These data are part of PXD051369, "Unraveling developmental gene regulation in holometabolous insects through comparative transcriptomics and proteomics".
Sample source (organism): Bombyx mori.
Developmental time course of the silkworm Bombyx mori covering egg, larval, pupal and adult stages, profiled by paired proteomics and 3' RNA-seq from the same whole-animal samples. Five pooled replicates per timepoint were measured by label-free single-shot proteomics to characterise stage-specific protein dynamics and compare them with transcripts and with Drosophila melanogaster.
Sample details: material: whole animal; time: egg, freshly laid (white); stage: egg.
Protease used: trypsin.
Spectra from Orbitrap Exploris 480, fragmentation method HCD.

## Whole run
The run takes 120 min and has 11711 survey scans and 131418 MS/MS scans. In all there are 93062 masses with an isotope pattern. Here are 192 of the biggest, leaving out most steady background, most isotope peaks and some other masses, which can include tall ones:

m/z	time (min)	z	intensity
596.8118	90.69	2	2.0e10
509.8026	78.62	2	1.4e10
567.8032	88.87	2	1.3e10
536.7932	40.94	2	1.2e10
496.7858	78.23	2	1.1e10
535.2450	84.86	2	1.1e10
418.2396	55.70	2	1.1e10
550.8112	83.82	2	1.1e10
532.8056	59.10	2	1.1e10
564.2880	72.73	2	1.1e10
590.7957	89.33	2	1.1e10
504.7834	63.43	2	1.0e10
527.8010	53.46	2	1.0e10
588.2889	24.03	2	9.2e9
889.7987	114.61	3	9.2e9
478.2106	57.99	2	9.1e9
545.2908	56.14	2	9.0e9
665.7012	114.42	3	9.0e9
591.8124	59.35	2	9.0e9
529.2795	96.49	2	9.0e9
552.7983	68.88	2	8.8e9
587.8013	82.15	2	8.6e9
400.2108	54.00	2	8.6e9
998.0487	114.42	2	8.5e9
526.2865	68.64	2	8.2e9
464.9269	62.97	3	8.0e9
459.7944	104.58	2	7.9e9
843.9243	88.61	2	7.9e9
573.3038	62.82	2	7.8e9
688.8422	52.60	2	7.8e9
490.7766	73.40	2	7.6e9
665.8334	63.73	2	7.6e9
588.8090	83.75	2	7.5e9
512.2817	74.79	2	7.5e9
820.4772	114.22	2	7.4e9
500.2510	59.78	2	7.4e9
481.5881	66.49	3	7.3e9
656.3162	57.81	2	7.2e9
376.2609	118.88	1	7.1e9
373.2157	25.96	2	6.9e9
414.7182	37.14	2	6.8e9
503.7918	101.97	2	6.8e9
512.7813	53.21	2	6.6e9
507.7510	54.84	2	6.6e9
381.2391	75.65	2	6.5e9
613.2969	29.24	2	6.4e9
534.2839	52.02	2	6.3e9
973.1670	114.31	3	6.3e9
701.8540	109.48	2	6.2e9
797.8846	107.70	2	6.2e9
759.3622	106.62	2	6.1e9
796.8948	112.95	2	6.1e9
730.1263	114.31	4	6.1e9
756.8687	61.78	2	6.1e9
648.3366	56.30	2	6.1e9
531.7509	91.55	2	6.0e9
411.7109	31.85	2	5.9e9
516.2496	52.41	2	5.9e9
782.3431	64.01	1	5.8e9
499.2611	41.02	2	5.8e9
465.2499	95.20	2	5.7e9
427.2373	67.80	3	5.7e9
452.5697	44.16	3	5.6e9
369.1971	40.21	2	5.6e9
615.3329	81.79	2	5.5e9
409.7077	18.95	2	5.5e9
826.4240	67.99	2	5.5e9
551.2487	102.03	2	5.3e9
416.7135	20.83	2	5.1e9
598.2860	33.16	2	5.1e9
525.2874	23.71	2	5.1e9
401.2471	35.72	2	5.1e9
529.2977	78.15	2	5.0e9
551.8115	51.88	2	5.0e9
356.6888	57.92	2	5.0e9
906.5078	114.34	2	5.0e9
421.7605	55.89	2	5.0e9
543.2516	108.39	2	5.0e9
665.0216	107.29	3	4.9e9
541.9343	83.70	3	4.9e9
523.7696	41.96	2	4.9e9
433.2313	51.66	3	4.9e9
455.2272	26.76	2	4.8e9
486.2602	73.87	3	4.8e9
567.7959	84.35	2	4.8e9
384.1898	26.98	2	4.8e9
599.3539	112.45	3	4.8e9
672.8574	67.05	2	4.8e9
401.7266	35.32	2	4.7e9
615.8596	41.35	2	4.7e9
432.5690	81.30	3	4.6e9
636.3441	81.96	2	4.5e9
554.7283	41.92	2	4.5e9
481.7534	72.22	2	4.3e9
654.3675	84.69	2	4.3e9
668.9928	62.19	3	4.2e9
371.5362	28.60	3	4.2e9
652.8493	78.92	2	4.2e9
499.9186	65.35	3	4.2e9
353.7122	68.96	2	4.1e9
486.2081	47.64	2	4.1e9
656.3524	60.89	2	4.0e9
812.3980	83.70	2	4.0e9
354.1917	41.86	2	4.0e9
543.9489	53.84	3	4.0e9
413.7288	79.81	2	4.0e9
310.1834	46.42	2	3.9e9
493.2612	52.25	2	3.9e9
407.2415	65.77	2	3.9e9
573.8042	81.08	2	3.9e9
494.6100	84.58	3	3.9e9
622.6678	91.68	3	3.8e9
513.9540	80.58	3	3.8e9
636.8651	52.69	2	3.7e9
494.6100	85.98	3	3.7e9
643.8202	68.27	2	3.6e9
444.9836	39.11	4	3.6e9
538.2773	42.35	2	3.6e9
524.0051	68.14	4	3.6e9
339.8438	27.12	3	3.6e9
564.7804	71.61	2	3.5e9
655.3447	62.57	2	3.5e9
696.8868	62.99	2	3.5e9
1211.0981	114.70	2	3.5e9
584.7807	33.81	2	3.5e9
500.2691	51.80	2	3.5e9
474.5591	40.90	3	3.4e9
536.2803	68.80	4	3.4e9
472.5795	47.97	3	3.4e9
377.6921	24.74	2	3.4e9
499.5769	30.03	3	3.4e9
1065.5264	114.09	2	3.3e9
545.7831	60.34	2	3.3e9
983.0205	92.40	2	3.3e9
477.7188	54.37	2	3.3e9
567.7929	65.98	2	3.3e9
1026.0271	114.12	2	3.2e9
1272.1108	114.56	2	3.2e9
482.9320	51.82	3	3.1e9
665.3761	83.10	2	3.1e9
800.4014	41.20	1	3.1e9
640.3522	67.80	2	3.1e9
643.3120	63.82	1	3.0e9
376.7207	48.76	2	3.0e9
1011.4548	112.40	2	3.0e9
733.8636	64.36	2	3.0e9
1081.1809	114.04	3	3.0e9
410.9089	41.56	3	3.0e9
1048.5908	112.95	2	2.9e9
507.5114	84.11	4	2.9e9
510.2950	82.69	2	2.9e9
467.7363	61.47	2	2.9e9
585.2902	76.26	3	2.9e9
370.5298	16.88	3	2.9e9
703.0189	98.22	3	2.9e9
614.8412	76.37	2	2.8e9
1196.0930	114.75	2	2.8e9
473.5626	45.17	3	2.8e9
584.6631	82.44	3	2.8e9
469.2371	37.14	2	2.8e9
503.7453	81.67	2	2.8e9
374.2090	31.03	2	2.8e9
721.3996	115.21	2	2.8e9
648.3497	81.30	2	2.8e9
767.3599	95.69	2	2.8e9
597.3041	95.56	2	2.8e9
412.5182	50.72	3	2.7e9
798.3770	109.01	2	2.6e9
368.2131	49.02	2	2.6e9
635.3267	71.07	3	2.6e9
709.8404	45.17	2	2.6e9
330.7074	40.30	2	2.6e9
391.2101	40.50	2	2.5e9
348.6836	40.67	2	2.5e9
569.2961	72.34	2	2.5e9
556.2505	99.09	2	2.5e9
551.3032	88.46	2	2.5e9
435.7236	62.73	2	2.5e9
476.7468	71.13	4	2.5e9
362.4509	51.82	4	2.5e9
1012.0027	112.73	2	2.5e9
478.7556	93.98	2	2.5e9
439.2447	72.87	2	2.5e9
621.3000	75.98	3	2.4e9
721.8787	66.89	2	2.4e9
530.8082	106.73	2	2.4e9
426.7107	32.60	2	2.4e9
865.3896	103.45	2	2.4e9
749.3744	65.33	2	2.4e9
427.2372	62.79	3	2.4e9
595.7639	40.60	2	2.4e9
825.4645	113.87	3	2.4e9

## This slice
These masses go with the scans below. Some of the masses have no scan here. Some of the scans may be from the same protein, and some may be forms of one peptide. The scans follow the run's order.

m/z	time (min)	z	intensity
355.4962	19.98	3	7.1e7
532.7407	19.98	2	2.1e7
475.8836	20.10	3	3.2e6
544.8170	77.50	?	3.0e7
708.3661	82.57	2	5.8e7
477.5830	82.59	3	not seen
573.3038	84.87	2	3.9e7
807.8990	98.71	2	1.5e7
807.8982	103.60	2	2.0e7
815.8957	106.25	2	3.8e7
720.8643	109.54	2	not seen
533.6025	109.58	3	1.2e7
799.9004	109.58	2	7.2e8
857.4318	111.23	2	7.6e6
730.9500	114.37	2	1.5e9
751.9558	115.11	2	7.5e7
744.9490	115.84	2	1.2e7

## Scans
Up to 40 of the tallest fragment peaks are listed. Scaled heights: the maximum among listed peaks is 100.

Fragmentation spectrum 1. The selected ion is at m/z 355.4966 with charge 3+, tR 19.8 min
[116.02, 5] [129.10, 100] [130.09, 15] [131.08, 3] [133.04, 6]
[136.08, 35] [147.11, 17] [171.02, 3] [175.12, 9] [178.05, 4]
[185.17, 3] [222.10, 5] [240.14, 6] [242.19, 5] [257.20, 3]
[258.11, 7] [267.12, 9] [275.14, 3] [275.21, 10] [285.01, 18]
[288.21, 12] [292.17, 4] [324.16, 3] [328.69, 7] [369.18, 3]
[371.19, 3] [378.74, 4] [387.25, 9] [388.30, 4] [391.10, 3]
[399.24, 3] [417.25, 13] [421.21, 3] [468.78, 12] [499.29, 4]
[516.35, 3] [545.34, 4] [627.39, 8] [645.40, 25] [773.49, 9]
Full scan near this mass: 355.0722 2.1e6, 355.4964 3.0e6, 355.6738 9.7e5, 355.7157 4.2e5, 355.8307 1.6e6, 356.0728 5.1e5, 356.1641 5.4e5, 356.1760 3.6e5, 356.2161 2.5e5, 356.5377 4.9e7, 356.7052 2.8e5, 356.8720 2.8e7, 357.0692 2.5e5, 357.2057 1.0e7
Putative IDs:
* C[Carbamidomethyl]DDEKELR: 90%
From: Apolipophorins (A0A8R2AKU9)
Annotation: a1 133.04 | y1 175.12 | y2 288.21 | y5-H2O++ 328.69 | b3 391.10 | y3-H2O 399.24 | y3 417.25 | y4 545.34

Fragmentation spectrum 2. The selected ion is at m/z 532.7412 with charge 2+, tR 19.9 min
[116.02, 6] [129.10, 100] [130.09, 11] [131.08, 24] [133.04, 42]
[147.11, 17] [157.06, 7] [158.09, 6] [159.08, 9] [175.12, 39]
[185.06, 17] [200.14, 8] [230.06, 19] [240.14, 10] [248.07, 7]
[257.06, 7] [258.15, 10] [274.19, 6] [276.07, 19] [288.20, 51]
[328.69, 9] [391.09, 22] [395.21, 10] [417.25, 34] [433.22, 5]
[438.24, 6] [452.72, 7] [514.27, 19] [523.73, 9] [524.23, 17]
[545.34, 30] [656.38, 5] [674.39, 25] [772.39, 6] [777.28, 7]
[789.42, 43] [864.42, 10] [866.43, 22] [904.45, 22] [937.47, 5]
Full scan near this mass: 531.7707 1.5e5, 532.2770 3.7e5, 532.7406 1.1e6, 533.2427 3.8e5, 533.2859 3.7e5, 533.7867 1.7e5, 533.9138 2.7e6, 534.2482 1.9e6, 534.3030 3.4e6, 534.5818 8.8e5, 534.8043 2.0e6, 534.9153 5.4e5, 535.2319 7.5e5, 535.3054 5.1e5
The same neutral mass as scan 1, in a different charge state and at about the same time. Shared peaks include that scan's b3, y1, y2, y3 and y4.
Putative IDs:
* C[Carbamidomethyl]DDEKELR: 99%
From: Apolipophorins (A0A8R2AKU9)
Annotation: a1 133.04 | y1-NH3 158.09 | y1 175.12 | int. EK-H2O 240.14 | a2 248.07 | int. EK 258.15 | b2 276.07 | y2 288.20 | y5-H2O++ 328.69 | b3 391.09 | y6++ 395.21 | y3 417.25 | y7++ 452.72 | precursor-H2O++ 523.73 | precursor-NH3++ 524.23 | y4 545.34 | y5-H2O 656.38 | y5 674.39 | y6-NH3 772.39 | b6 777.28 | y6 789.42 | y7 904.45

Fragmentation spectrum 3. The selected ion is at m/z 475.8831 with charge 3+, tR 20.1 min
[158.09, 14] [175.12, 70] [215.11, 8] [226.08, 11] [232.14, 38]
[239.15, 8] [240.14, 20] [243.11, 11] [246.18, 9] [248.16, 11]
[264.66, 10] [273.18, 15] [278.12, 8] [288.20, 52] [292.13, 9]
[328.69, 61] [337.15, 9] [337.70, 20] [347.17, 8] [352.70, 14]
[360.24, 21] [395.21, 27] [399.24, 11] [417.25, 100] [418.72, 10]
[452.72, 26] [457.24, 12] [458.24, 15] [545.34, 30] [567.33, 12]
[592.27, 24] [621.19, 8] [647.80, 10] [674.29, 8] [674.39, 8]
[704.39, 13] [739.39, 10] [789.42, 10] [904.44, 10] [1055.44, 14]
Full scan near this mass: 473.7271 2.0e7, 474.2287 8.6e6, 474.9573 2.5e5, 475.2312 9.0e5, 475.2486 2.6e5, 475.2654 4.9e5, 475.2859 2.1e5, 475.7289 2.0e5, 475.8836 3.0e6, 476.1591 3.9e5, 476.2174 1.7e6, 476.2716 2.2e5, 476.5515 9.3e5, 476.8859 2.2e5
Relative to scan 1, this peptide measures about 361.16 Da heavier. The peaks in common include scan 1's y1, y2, y3 and y4.
Putative IDs:
* NQKC[Trioxidation]DDEKELR: 90%
From: Apolipophorins (A0A8R2AKU9)
Annotation: y1-NH3 158.09 | y1 175.12 | a2 215.11 | b2-NH3 226.08 | b2 243.11 | y4-NH3++ 264.66 | y4++ 273.18 | y2 288.20 | y5-H2O++ 328.69 | y5++ 337.70 | y6++ 395.21 | y3-H2O 399.24 | y3 417.25 | y7++ 452.72 | y4 545.34 | y9++ 592.27 | y5 674.39 | y6 789.42 | y7 904.44 | y8 1055.44

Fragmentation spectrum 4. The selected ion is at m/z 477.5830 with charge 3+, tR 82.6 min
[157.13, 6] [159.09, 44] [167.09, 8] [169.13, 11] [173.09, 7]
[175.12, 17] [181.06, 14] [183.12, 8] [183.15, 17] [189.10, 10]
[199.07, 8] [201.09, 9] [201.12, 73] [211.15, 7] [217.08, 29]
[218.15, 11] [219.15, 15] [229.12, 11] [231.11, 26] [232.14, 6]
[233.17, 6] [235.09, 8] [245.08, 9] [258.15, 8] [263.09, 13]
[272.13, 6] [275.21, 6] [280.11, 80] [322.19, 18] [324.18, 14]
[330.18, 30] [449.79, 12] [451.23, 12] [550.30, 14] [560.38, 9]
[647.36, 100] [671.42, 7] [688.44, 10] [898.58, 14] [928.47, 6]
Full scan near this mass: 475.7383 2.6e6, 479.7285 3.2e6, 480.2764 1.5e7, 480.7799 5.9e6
Putative IDs: unidentified

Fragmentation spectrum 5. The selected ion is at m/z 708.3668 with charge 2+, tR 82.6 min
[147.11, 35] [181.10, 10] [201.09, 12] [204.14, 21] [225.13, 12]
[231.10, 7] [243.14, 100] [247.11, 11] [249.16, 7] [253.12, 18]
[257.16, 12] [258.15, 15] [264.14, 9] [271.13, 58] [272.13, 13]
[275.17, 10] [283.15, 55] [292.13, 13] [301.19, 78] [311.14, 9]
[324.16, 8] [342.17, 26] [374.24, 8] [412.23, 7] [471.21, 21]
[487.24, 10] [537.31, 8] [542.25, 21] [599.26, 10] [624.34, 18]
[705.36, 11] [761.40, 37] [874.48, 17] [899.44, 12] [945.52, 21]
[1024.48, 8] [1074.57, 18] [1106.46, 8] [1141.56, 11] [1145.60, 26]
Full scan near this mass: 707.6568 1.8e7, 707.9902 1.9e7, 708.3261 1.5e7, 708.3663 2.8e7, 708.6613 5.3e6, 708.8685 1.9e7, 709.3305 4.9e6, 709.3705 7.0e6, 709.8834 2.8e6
Putative IDs:
* [Acetyl]-DLAEAIHSYVQK: 80%
From: Apolipophorins (A0A8R2AKU9), if the peptide is right
Annotation: y1 147.11 | int. AE 201.09 | a2 243.14 | b2-H2O 253.12 | y2-H2O 257.16 | y2-NH3 258.15 | b2 271.13 | y2 275.17 | b3-H2O 324.16 | b3 342.17 | y3 374.24 | b4 471.21 | int. HSYV 487.24 | y4 537.31 | b5 542.25 | y5 624.34 | y6 761.40 | y7 874.48 | y8 945.52 | b9-H2O 1024.48 | y9 1074.57 | b10 1141.56 | y10 1145.60

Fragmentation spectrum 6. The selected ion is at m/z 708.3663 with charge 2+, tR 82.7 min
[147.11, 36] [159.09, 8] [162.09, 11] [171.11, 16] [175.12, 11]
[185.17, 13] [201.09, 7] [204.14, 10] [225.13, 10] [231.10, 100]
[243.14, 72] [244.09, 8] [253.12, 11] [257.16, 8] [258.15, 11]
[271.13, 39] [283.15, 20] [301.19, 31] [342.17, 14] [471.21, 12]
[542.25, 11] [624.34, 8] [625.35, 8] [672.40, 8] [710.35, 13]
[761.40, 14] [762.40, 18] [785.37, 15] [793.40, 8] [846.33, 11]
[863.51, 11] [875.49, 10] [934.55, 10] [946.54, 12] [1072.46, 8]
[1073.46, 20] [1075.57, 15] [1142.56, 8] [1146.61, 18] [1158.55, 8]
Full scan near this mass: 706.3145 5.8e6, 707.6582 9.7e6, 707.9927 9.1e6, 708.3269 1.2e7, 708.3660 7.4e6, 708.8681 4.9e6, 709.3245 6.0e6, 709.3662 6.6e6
Putative IDs:
* [Acetyl]-DLAEAIHSYVQK: 70%
From: Apolipophorins (A0A8R2AKU9), if the peptide is right
Annotation: y1 147.11 | a2 243.14 | b2-H2O 253.12 | y2-H2O 257.16 | y2-NH3 258.15 | b2 271.13 | b3 342.17 | b4 471.21 | b5 542.25 | y5 624.34 | y6 761.40

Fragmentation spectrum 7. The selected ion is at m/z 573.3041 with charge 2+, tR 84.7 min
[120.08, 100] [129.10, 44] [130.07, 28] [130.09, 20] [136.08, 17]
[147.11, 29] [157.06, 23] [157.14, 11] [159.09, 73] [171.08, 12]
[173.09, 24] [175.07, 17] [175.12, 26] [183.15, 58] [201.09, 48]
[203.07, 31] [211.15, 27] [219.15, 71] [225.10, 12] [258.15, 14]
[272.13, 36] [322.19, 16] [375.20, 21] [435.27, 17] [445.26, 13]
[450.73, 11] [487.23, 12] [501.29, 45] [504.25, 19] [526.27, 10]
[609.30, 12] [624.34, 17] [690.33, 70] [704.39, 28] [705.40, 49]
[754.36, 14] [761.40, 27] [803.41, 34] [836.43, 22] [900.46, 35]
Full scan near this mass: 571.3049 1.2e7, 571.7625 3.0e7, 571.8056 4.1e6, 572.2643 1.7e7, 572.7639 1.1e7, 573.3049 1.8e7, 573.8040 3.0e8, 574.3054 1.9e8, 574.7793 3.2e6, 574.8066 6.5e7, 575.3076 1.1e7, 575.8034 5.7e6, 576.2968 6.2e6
Putative IDs:
* AEAIHSYVQK: 99%
From: Apolipophorins (A0A8R2AKU9)
Annotation: y1-H2O 129.10 | y1-NH3 130.09 | imm(Y) 136.08 | y1 147.11 | a2 173.09 | b2 201.09 | y2-NH3 258.15 | b3 272.13 | int. AIH 322.19 | int. HSYV 487.23 | b6 609.30 | y5 624.34 | b7-H2O 754.36 | y6 761.40

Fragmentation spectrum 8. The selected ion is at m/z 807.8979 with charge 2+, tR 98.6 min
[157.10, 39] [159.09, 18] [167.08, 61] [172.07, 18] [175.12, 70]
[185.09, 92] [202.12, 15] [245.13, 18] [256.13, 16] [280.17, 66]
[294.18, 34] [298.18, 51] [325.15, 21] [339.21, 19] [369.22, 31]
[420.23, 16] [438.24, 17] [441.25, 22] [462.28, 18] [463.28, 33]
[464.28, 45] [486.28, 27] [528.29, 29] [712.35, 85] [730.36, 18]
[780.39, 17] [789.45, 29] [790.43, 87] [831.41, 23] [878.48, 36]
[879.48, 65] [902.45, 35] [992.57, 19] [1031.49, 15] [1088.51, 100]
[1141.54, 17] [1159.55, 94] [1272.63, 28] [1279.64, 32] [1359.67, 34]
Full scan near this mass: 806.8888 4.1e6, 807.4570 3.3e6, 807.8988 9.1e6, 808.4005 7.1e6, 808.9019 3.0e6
Putative IDs:
* SAPSLAGEATW[Oxidation]SFFK: 90%
From: Apolipophorins (A0A8R2AKU9)
Annotation: int. PS-CO 157.10 | imm(W) 159.09 | int. PS-H2O 167.08 | int. PS 185.09 | b3 256.13 | int. PSL-H2O 280.17 | y2 294.18 | int. PSL 298.18 | b4-H2O 325.15 | int. APSL 369.22 | b5-H2O 438.24 | y3 441.25 | y4 528.29 | y5-H2O 712.35 | y5 730.36 | y6 831.41 | y7 902.45 | y8 1031.49 | y9 1088.51 | y10-H2O 1141.54 | y10 1159.55 | y11 1272.63 | y12 1359.67

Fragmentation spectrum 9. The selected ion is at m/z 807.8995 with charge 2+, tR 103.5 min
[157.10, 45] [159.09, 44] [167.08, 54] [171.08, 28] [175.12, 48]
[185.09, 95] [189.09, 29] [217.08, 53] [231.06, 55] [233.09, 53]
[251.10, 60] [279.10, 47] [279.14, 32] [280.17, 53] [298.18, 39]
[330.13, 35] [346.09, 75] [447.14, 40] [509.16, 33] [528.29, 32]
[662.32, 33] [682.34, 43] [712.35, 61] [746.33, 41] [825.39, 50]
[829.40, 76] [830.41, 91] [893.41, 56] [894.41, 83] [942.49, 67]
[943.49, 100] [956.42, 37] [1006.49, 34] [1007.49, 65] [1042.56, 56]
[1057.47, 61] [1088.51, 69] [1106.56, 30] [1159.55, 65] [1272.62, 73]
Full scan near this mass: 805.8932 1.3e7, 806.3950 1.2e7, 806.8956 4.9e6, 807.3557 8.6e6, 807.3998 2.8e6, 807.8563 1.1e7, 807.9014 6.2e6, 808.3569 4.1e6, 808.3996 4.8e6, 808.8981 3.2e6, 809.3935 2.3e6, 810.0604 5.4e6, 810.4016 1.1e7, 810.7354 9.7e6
Putative IDs:
* SAPSLAGEATW[Oxidation]SFFK: 35%
From: Apolipophorins (A0A8R2AKU9), if the peptide is right
Annotation: imm(W) 159.09 | y4 528.29 | y5-H2O 712.35 | y9 1088.51 | y10 1159.55 | y11 1272.62

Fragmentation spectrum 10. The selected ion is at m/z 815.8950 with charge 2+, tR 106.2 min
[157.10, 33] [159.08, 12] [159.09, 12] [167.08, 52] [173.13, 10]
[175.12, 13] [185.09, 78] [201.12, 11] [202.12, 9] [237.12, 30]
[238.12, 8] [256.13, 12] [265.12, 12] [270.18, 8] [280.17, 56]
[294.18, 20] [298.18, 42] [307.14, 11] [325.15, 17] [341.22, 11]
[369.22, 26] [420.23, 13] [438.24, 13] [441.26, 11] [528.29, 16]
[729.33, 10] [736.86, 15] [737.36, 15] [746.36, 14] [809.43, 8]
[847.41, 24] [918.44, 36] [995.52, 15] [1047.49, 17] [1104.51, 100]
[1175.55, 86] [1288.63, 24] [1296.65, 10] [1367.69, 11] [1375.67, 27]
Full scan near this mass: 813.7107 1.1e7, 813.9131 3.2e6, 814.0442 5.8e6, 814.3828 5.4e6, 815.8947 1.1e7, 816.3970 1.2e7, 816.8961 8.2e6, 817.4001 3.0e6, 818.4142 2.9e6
Compared with scan 8, the neutral mass is about 15.99 Da heavier. Shared peaks include that scan's b3, y2, y3 and y4. Moved by the same mass: that scan's y5 to 746.36, y6 to 847.41, y7 to 918.44, y8 to 1047.49, y9 to 1104.51.
Putative IDs:
* SAPSLAGEATW[Dioxidation]SFFK: 90%
From: Apolipophorins (A0A8R2AKU9)
Annotation: int. PS-CO 157.10 | b2 159.08 | imm(W) 159.09 | int. PS-H2O 167.08 | int. SL-CO 173.13 | int. PS 185.09 | int. SL 201.12 | b3-H2O 238.12 | b3 256.13 | int. PSL-H2O 280.17 | y2 294.18 | int. PSL 298.18 | b4-H2O 325.15 | int. APSL 369.22 | b5-H2O 438.24 | y3 441.26 | y4 528.29 | y5-NH3 729.33 | y13++ 736.86 | y13++ isotope 737.36 | y5 746.36 | y6 847.41 | y7 918.44 | y8 1047.49 | y9 1104.51 | y10 1175.55 | y11 1288.63 | y12 1375.67

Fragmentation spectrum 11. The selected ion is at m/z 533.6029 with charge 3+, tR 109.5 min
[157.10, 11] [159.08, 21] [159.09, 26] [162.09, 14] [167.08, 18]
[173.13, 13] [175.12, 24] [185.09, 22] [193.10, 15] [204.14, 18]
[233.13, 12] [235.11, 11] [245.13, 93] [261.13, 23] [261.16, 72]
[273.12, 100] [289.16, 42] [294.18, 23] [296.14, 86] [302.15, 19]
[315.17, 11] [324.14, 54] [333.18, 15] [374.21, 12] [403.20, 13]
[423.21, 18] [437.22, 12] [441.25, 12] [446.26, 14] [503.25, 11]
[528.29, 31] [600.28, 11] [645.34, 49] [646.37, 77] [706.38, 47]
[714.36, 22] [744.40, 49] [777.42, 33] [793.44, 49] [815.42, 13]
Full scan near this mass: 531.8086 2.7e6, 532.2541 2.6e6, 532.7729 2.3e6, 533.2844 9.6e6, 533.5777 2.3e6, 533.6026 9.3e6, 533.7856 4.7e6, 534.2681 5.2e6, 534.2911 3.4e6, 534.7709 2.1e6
Compared with scan 8, this peptide measures about 15.99 Da lighter. Shared peaks include that scan's y2, y3 and y4. Moved by the same mass: scan 8's y5 to 714.36, y6 to 815.42.
Putative IDs:
* SAPSLAGEATWSFFK: 90%
From: Apolipophorins (A0A8R2AKU9)
Annotation: b2 159.08 | imm(W) 159.09 | y2 294.18 | y3 441.25 | y4 528.29 | y5 714.36 | y6 815.42

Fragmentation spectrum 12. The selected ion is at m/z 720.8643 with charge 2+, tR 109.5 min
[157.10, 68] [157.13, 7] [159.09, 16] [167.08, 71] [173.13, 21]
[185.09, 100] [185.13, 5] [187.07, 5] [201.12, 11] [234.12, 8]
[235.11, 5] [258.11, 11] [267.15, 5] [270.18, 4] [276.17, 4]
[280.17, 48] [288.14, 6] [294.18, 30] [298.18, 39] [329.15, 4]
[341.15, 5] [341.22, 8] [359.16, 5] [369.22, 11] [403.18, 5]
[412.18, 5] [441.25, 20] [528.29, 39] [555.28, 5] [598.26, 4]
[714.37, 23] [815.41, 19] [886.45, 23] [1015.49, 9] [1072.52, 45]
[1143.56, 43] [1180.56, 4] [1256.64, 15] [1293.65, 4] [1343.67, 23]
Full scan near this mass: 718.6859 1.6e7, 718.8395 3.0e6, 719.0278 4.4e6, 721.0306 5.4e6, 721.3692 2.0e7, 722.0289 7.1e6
Compared with scan 11, the neutral mass is about 158.07 Da lighter. The peaks in common include scan 11's y2, y3, y4, y5 and y6.
Putative IDs:
* PSLAGEATWSFFK: 99%
From: Apolipophorins (A0A8R2AKU9)
Annotation: a2 157.10 | int. LA-CO 157.13 | imm(W) 159.09 | b2-H2O 167.08 | int. SL-CO 173.13 | b2 185.09 | int. LA 185.13 | int. GE 187.07 | int. SL 201.12 | int. SF 235.11 | int. AGE 258.11 | a3 270.18 | y2-H2O 276.17 | b3-H2O 280.17 | int. TW 288.14 | y2 294.18 | b3 298.18 | int. AGEA 329.15 | a4 341.22 | int. GEAT 359.16 | b4 369.22 | y3 441.25 | y4 528.29 | b6 555.28 | y5 714.37 | y6 815.41 | y7 886.45 | y8 1015.49 | y9 1072.52 | y10 1143.56 | y11 1256.64 | y12 1343.67

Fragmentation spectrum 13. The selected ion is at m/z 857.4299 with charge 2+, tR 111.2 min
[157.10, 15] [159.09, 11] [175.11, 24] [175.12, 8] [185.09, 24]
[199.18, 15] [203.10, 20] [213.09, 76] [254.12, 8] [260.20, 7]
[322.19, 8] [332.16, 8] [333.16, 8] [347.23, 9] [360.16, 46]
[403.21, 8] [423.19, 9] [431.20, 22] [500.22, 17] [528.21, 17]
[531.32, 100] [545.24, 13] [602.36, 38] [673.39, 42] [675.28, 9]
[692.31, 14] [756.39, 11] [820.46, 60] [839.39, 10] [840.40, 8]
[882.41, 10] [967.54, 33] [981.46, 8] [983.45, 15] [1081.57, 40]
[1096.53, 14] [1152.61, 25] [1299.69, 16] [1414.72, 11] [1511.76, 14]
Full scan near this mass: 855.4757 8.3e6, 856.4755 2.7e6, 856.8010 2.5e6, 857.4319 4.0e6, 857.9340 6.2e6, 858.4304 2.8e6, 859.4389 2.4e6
Putative IDs:
* TTPDFANFFAAPSSIK: 99%
From: Apolipophorins (A0A8R2AKU9)
Annotation: a2 175.11 | b2-H2O 185.09 | b2 203.10 | int. PD 213.09 | y2 260.20 | int. FAN 333.16 | y3 347.23 | int. PDF 360.16 | int. PDFA 431.20 | y5 531.32 | int. PDFAN 545.24 | y6 602.36 | y7 673.39 | int. PDFANF 692.31 | y14++ 756.39 | y8 820.46 | y9 967.54 | y10 1081.57 | y11 1152.61 | y12 1299.69 | y13 1414.72 | y14 1511.76

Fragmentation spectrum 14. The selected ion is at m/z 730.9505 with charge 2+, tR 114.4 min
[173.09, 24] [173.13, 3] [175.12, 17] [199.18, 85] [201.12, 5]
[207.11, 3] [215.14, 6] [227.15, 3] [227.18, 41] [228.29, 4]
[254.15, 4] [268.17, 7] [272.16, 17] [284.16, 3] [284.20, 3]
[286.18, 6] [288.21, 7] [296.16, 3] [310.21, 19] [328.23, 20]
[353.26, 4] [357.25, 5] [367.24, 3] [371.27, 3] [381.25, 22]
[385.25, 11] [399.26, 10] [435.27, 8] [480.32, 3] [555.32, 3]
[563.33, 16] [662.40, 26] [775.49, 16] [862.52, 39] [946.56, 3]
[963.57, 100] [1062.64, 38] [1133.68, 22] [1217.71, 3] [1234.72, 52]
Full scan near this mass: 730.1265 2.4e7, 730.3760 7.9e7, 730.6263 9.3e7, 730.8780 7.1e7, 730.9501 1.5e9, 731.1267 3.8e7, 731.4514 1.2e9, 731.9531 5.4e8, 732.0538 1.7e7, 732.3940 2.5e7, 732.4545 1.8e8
Putative IDs:
* LITAVTSLVQFLR: 99%
From: Apolipophorins (A0A8R2AKU9)
Annotation: int. TA 173.09 | int. VT-CO 173.13 | y1 175.12 | a2 199.18 | int. VT 201.12 | int. IT 215.14 | b2 227.18 | int. TAV-H2O 254.15 | int. ITA-H2O 268.17 | int. TAV 272.16 | int. ITA 286.18 | y2 288.21 | b3-H2O 310.21 | b3 328.23 | a4 371.27 | b4-H2O 381.25 | int. ITAV 385.25 | b4 399.26 | y3 435.27 | b5-H2O 480.32 | y4 563.33 | y5 662.40 | y6 775.49 | y7 862.52 | y8 963.57 | y9 1062.64 | y10 1133.68 | y11 1234.72

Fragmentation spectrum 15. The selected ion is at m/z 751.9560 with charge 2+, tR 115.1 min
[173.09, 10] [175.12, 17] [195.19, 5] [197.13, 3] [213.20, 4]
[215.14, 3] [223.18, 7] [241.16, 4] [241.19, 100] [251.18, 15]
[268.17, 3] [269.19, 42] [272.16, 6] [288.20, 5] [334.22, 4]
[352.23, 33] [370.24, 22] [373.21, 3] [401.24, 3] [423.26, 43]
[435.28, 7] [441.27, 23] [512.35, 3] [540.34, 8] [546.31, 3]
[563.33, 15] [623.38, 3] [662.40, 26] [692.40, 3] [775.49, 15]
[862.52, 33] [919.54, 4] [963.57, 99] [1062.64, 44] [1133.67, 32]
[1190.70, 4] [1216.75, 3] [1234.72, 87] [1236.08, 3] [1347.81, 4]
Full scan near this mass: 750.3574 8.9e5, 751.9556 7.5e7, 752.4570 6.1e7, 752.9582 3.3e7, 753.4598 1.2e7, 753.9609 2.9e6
Relative to scan 14, the neutral mass is about 42.01 Da heavier. The peaks in common include scan 14's y4, y5, y6, y7, y8, y9, y10 and y11. Moved by the same mass: that scan's b2 to 269.19, b3 to 370.24, b4 to 441.27.
Putative IDs:
* [Acetyl]-LITAVTSLVQFLR: 85%
From: Apolipophorins (A0A8R2AKU9)
Annotation: int. TA 173.09 | y1 175.12 | int. IT-H2O 197.13 | int. IT 215.14 | a2 241.19 | b2-H2O 251.18 | b2 269.19 | int. TAV 272.16 | y2 288.20 | b3-H2O 352.23 | b3 370.24 | int. TAVT 373.21 | int. VTSL 401.24 | b4-H2O 423.26 | y3 435.28 | b4 441.27 | a5 512.35 | b5 540.34 | y4-NH3 546.31 | y4 563.33 | b6-H2O 623.38 | y5 662.40 | y6 775.49 | y7 862.52 | y8 963.57 | y9 1062.64 | y10 1133.67 | y11 1234.72 | y12 1347.81

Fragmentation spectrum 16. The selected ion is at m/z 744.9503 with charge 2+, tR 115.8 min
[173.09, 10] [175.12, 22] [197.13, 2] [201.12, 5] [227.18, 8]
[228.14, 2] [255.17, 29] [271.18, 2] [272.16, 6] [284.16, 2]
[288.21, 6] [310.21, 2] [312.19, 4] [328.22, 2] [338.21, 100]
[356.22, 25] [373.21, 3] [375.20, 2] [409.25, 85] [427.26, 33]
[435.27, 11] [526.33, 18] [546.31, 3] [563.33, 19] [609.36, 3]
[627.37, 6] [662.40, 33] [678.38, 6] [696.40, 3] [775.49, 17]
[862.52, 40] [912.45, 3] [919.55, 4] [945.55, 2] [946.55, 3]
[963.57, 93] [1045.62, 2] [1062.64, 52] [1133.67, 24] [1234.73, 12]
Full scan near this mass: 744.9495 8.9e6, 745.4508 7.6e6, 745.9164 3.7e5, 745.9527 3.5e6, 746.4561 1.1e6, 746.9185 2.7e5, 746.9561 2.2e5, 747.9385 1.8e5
Relative to scan 14, this peptide measures about 28.00 Da heavier. Shared peaks include scan 14's y4, y5, y6, y7, y8, y9, y10 and y11. Shifted by that mass: that scan's b2 to 255.17, b3 to 356.22, b4 to 427.26.
Putative IDs:
* [Formyl]-LITAVTSLVQFLR: 90%
From: Apolipophorins (A0A8R2AKU9)
Annotation: int. TA 173.09 | y1 175.12 | int. VT 201.12 | a2 227.18 | int. VQ 228.14 | b2 255.17 | y2-NH3 271.18 | int. TAV 272.16 | y2 288.21 | a3 328.22 | b3-H2O 338.21 | b3 356.22 | int. TAVT 373.21 | int. VQF 375.20 | b4-H2O 409.25 | b4 427.26 | y3 435.27 | b5 526.33 | y4-NH3 546.31 | y4 563.33 | b6-H2O 609.36 | b6 627.37 | y5 662.40 | b7-H2O 696.40 | y6 775.49 | y7 862.52 | y8-H2O 945.55 | y8-NH3 946.55 | y8 963.57 | y9-NH3 1045.62 | y9 1062.64 | y10 1133.67 | y11 1234.73

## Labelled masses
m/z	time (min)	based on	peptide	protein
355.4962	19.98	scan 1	C[Carbamidomethyl]DDEKELR	Apolipophorins (A0A8R2AKU9)
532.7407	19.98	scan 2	C[Carbamidomethyl]DDEKELR	Apolipophorins (A0A8R2AKU9)
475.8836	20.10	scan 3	NQKC[Trioxidation]DDEKELR	Apolipophorins (A0A8R2AKU9)
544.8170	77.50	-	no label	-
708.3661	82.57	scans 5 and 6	[Acetyl]-DLAEAIHSYVQK (uncertain)	Apolipophorins (A0A8R2AKU9), if the peptide is right
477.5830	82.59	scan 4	no label	-
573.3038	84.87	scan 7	AEAIHSYVQK	Apolipophorins (A0A8R2AKU9)
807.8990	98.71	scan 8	SAPSLAGEATW[Oxidation]SFFK	Apolipophorins (A0A8R2AKU9)
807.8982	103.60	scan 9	SAPSLAGEATW[Oxidation]SFFK (only a guess)	Apolipophorins (A0A8R2AKU9), if the peptide is right
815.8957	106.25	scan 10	SAPSLAGEATW[Dioxidation]SFFK	Apolipophorins (A0A8R2AKU9)
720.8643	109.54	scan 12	PSLAGEATWSFFK	Apolipophorins (A0A8R2AKU9)
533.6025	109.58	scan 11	SAPSLAGEATWSFFK	Apolipophorins (A0A8R2AKU9)
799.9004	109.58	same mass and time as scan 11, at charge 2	SAPSLAGEATWSFFK	Apolipophorins (A0A8R2AKU9)
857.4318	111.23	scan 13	TTPDFANFFAAPSSIK	Apolipophorins (A0A8R2AKU9)
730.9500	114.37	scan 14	LITAVTSLVQFLR	Apolipophorins (A0A8R2AKU9)
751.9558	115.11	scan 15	[Acetyl]-LITAVTSLVQFLR	Apolipophorins (A0A8R2AKU9)
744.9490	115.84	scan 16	[Formyl]-LITAVTSLVQFLR	Apolipophorins (A0A8R2AKU9)

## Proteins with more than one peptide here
- Scans 1, 2, 3, 7, 8, 10, 11, 12, 13, 14, 15 and 16: 7 peptides of Apolipophorins (A0A8R2AKU9). These scans cover residues 2627-2636, 2640-2650, 2656-2668 and 2679-2709 of its 3314 residues. Scans 5, 6 and 9 may belong here too.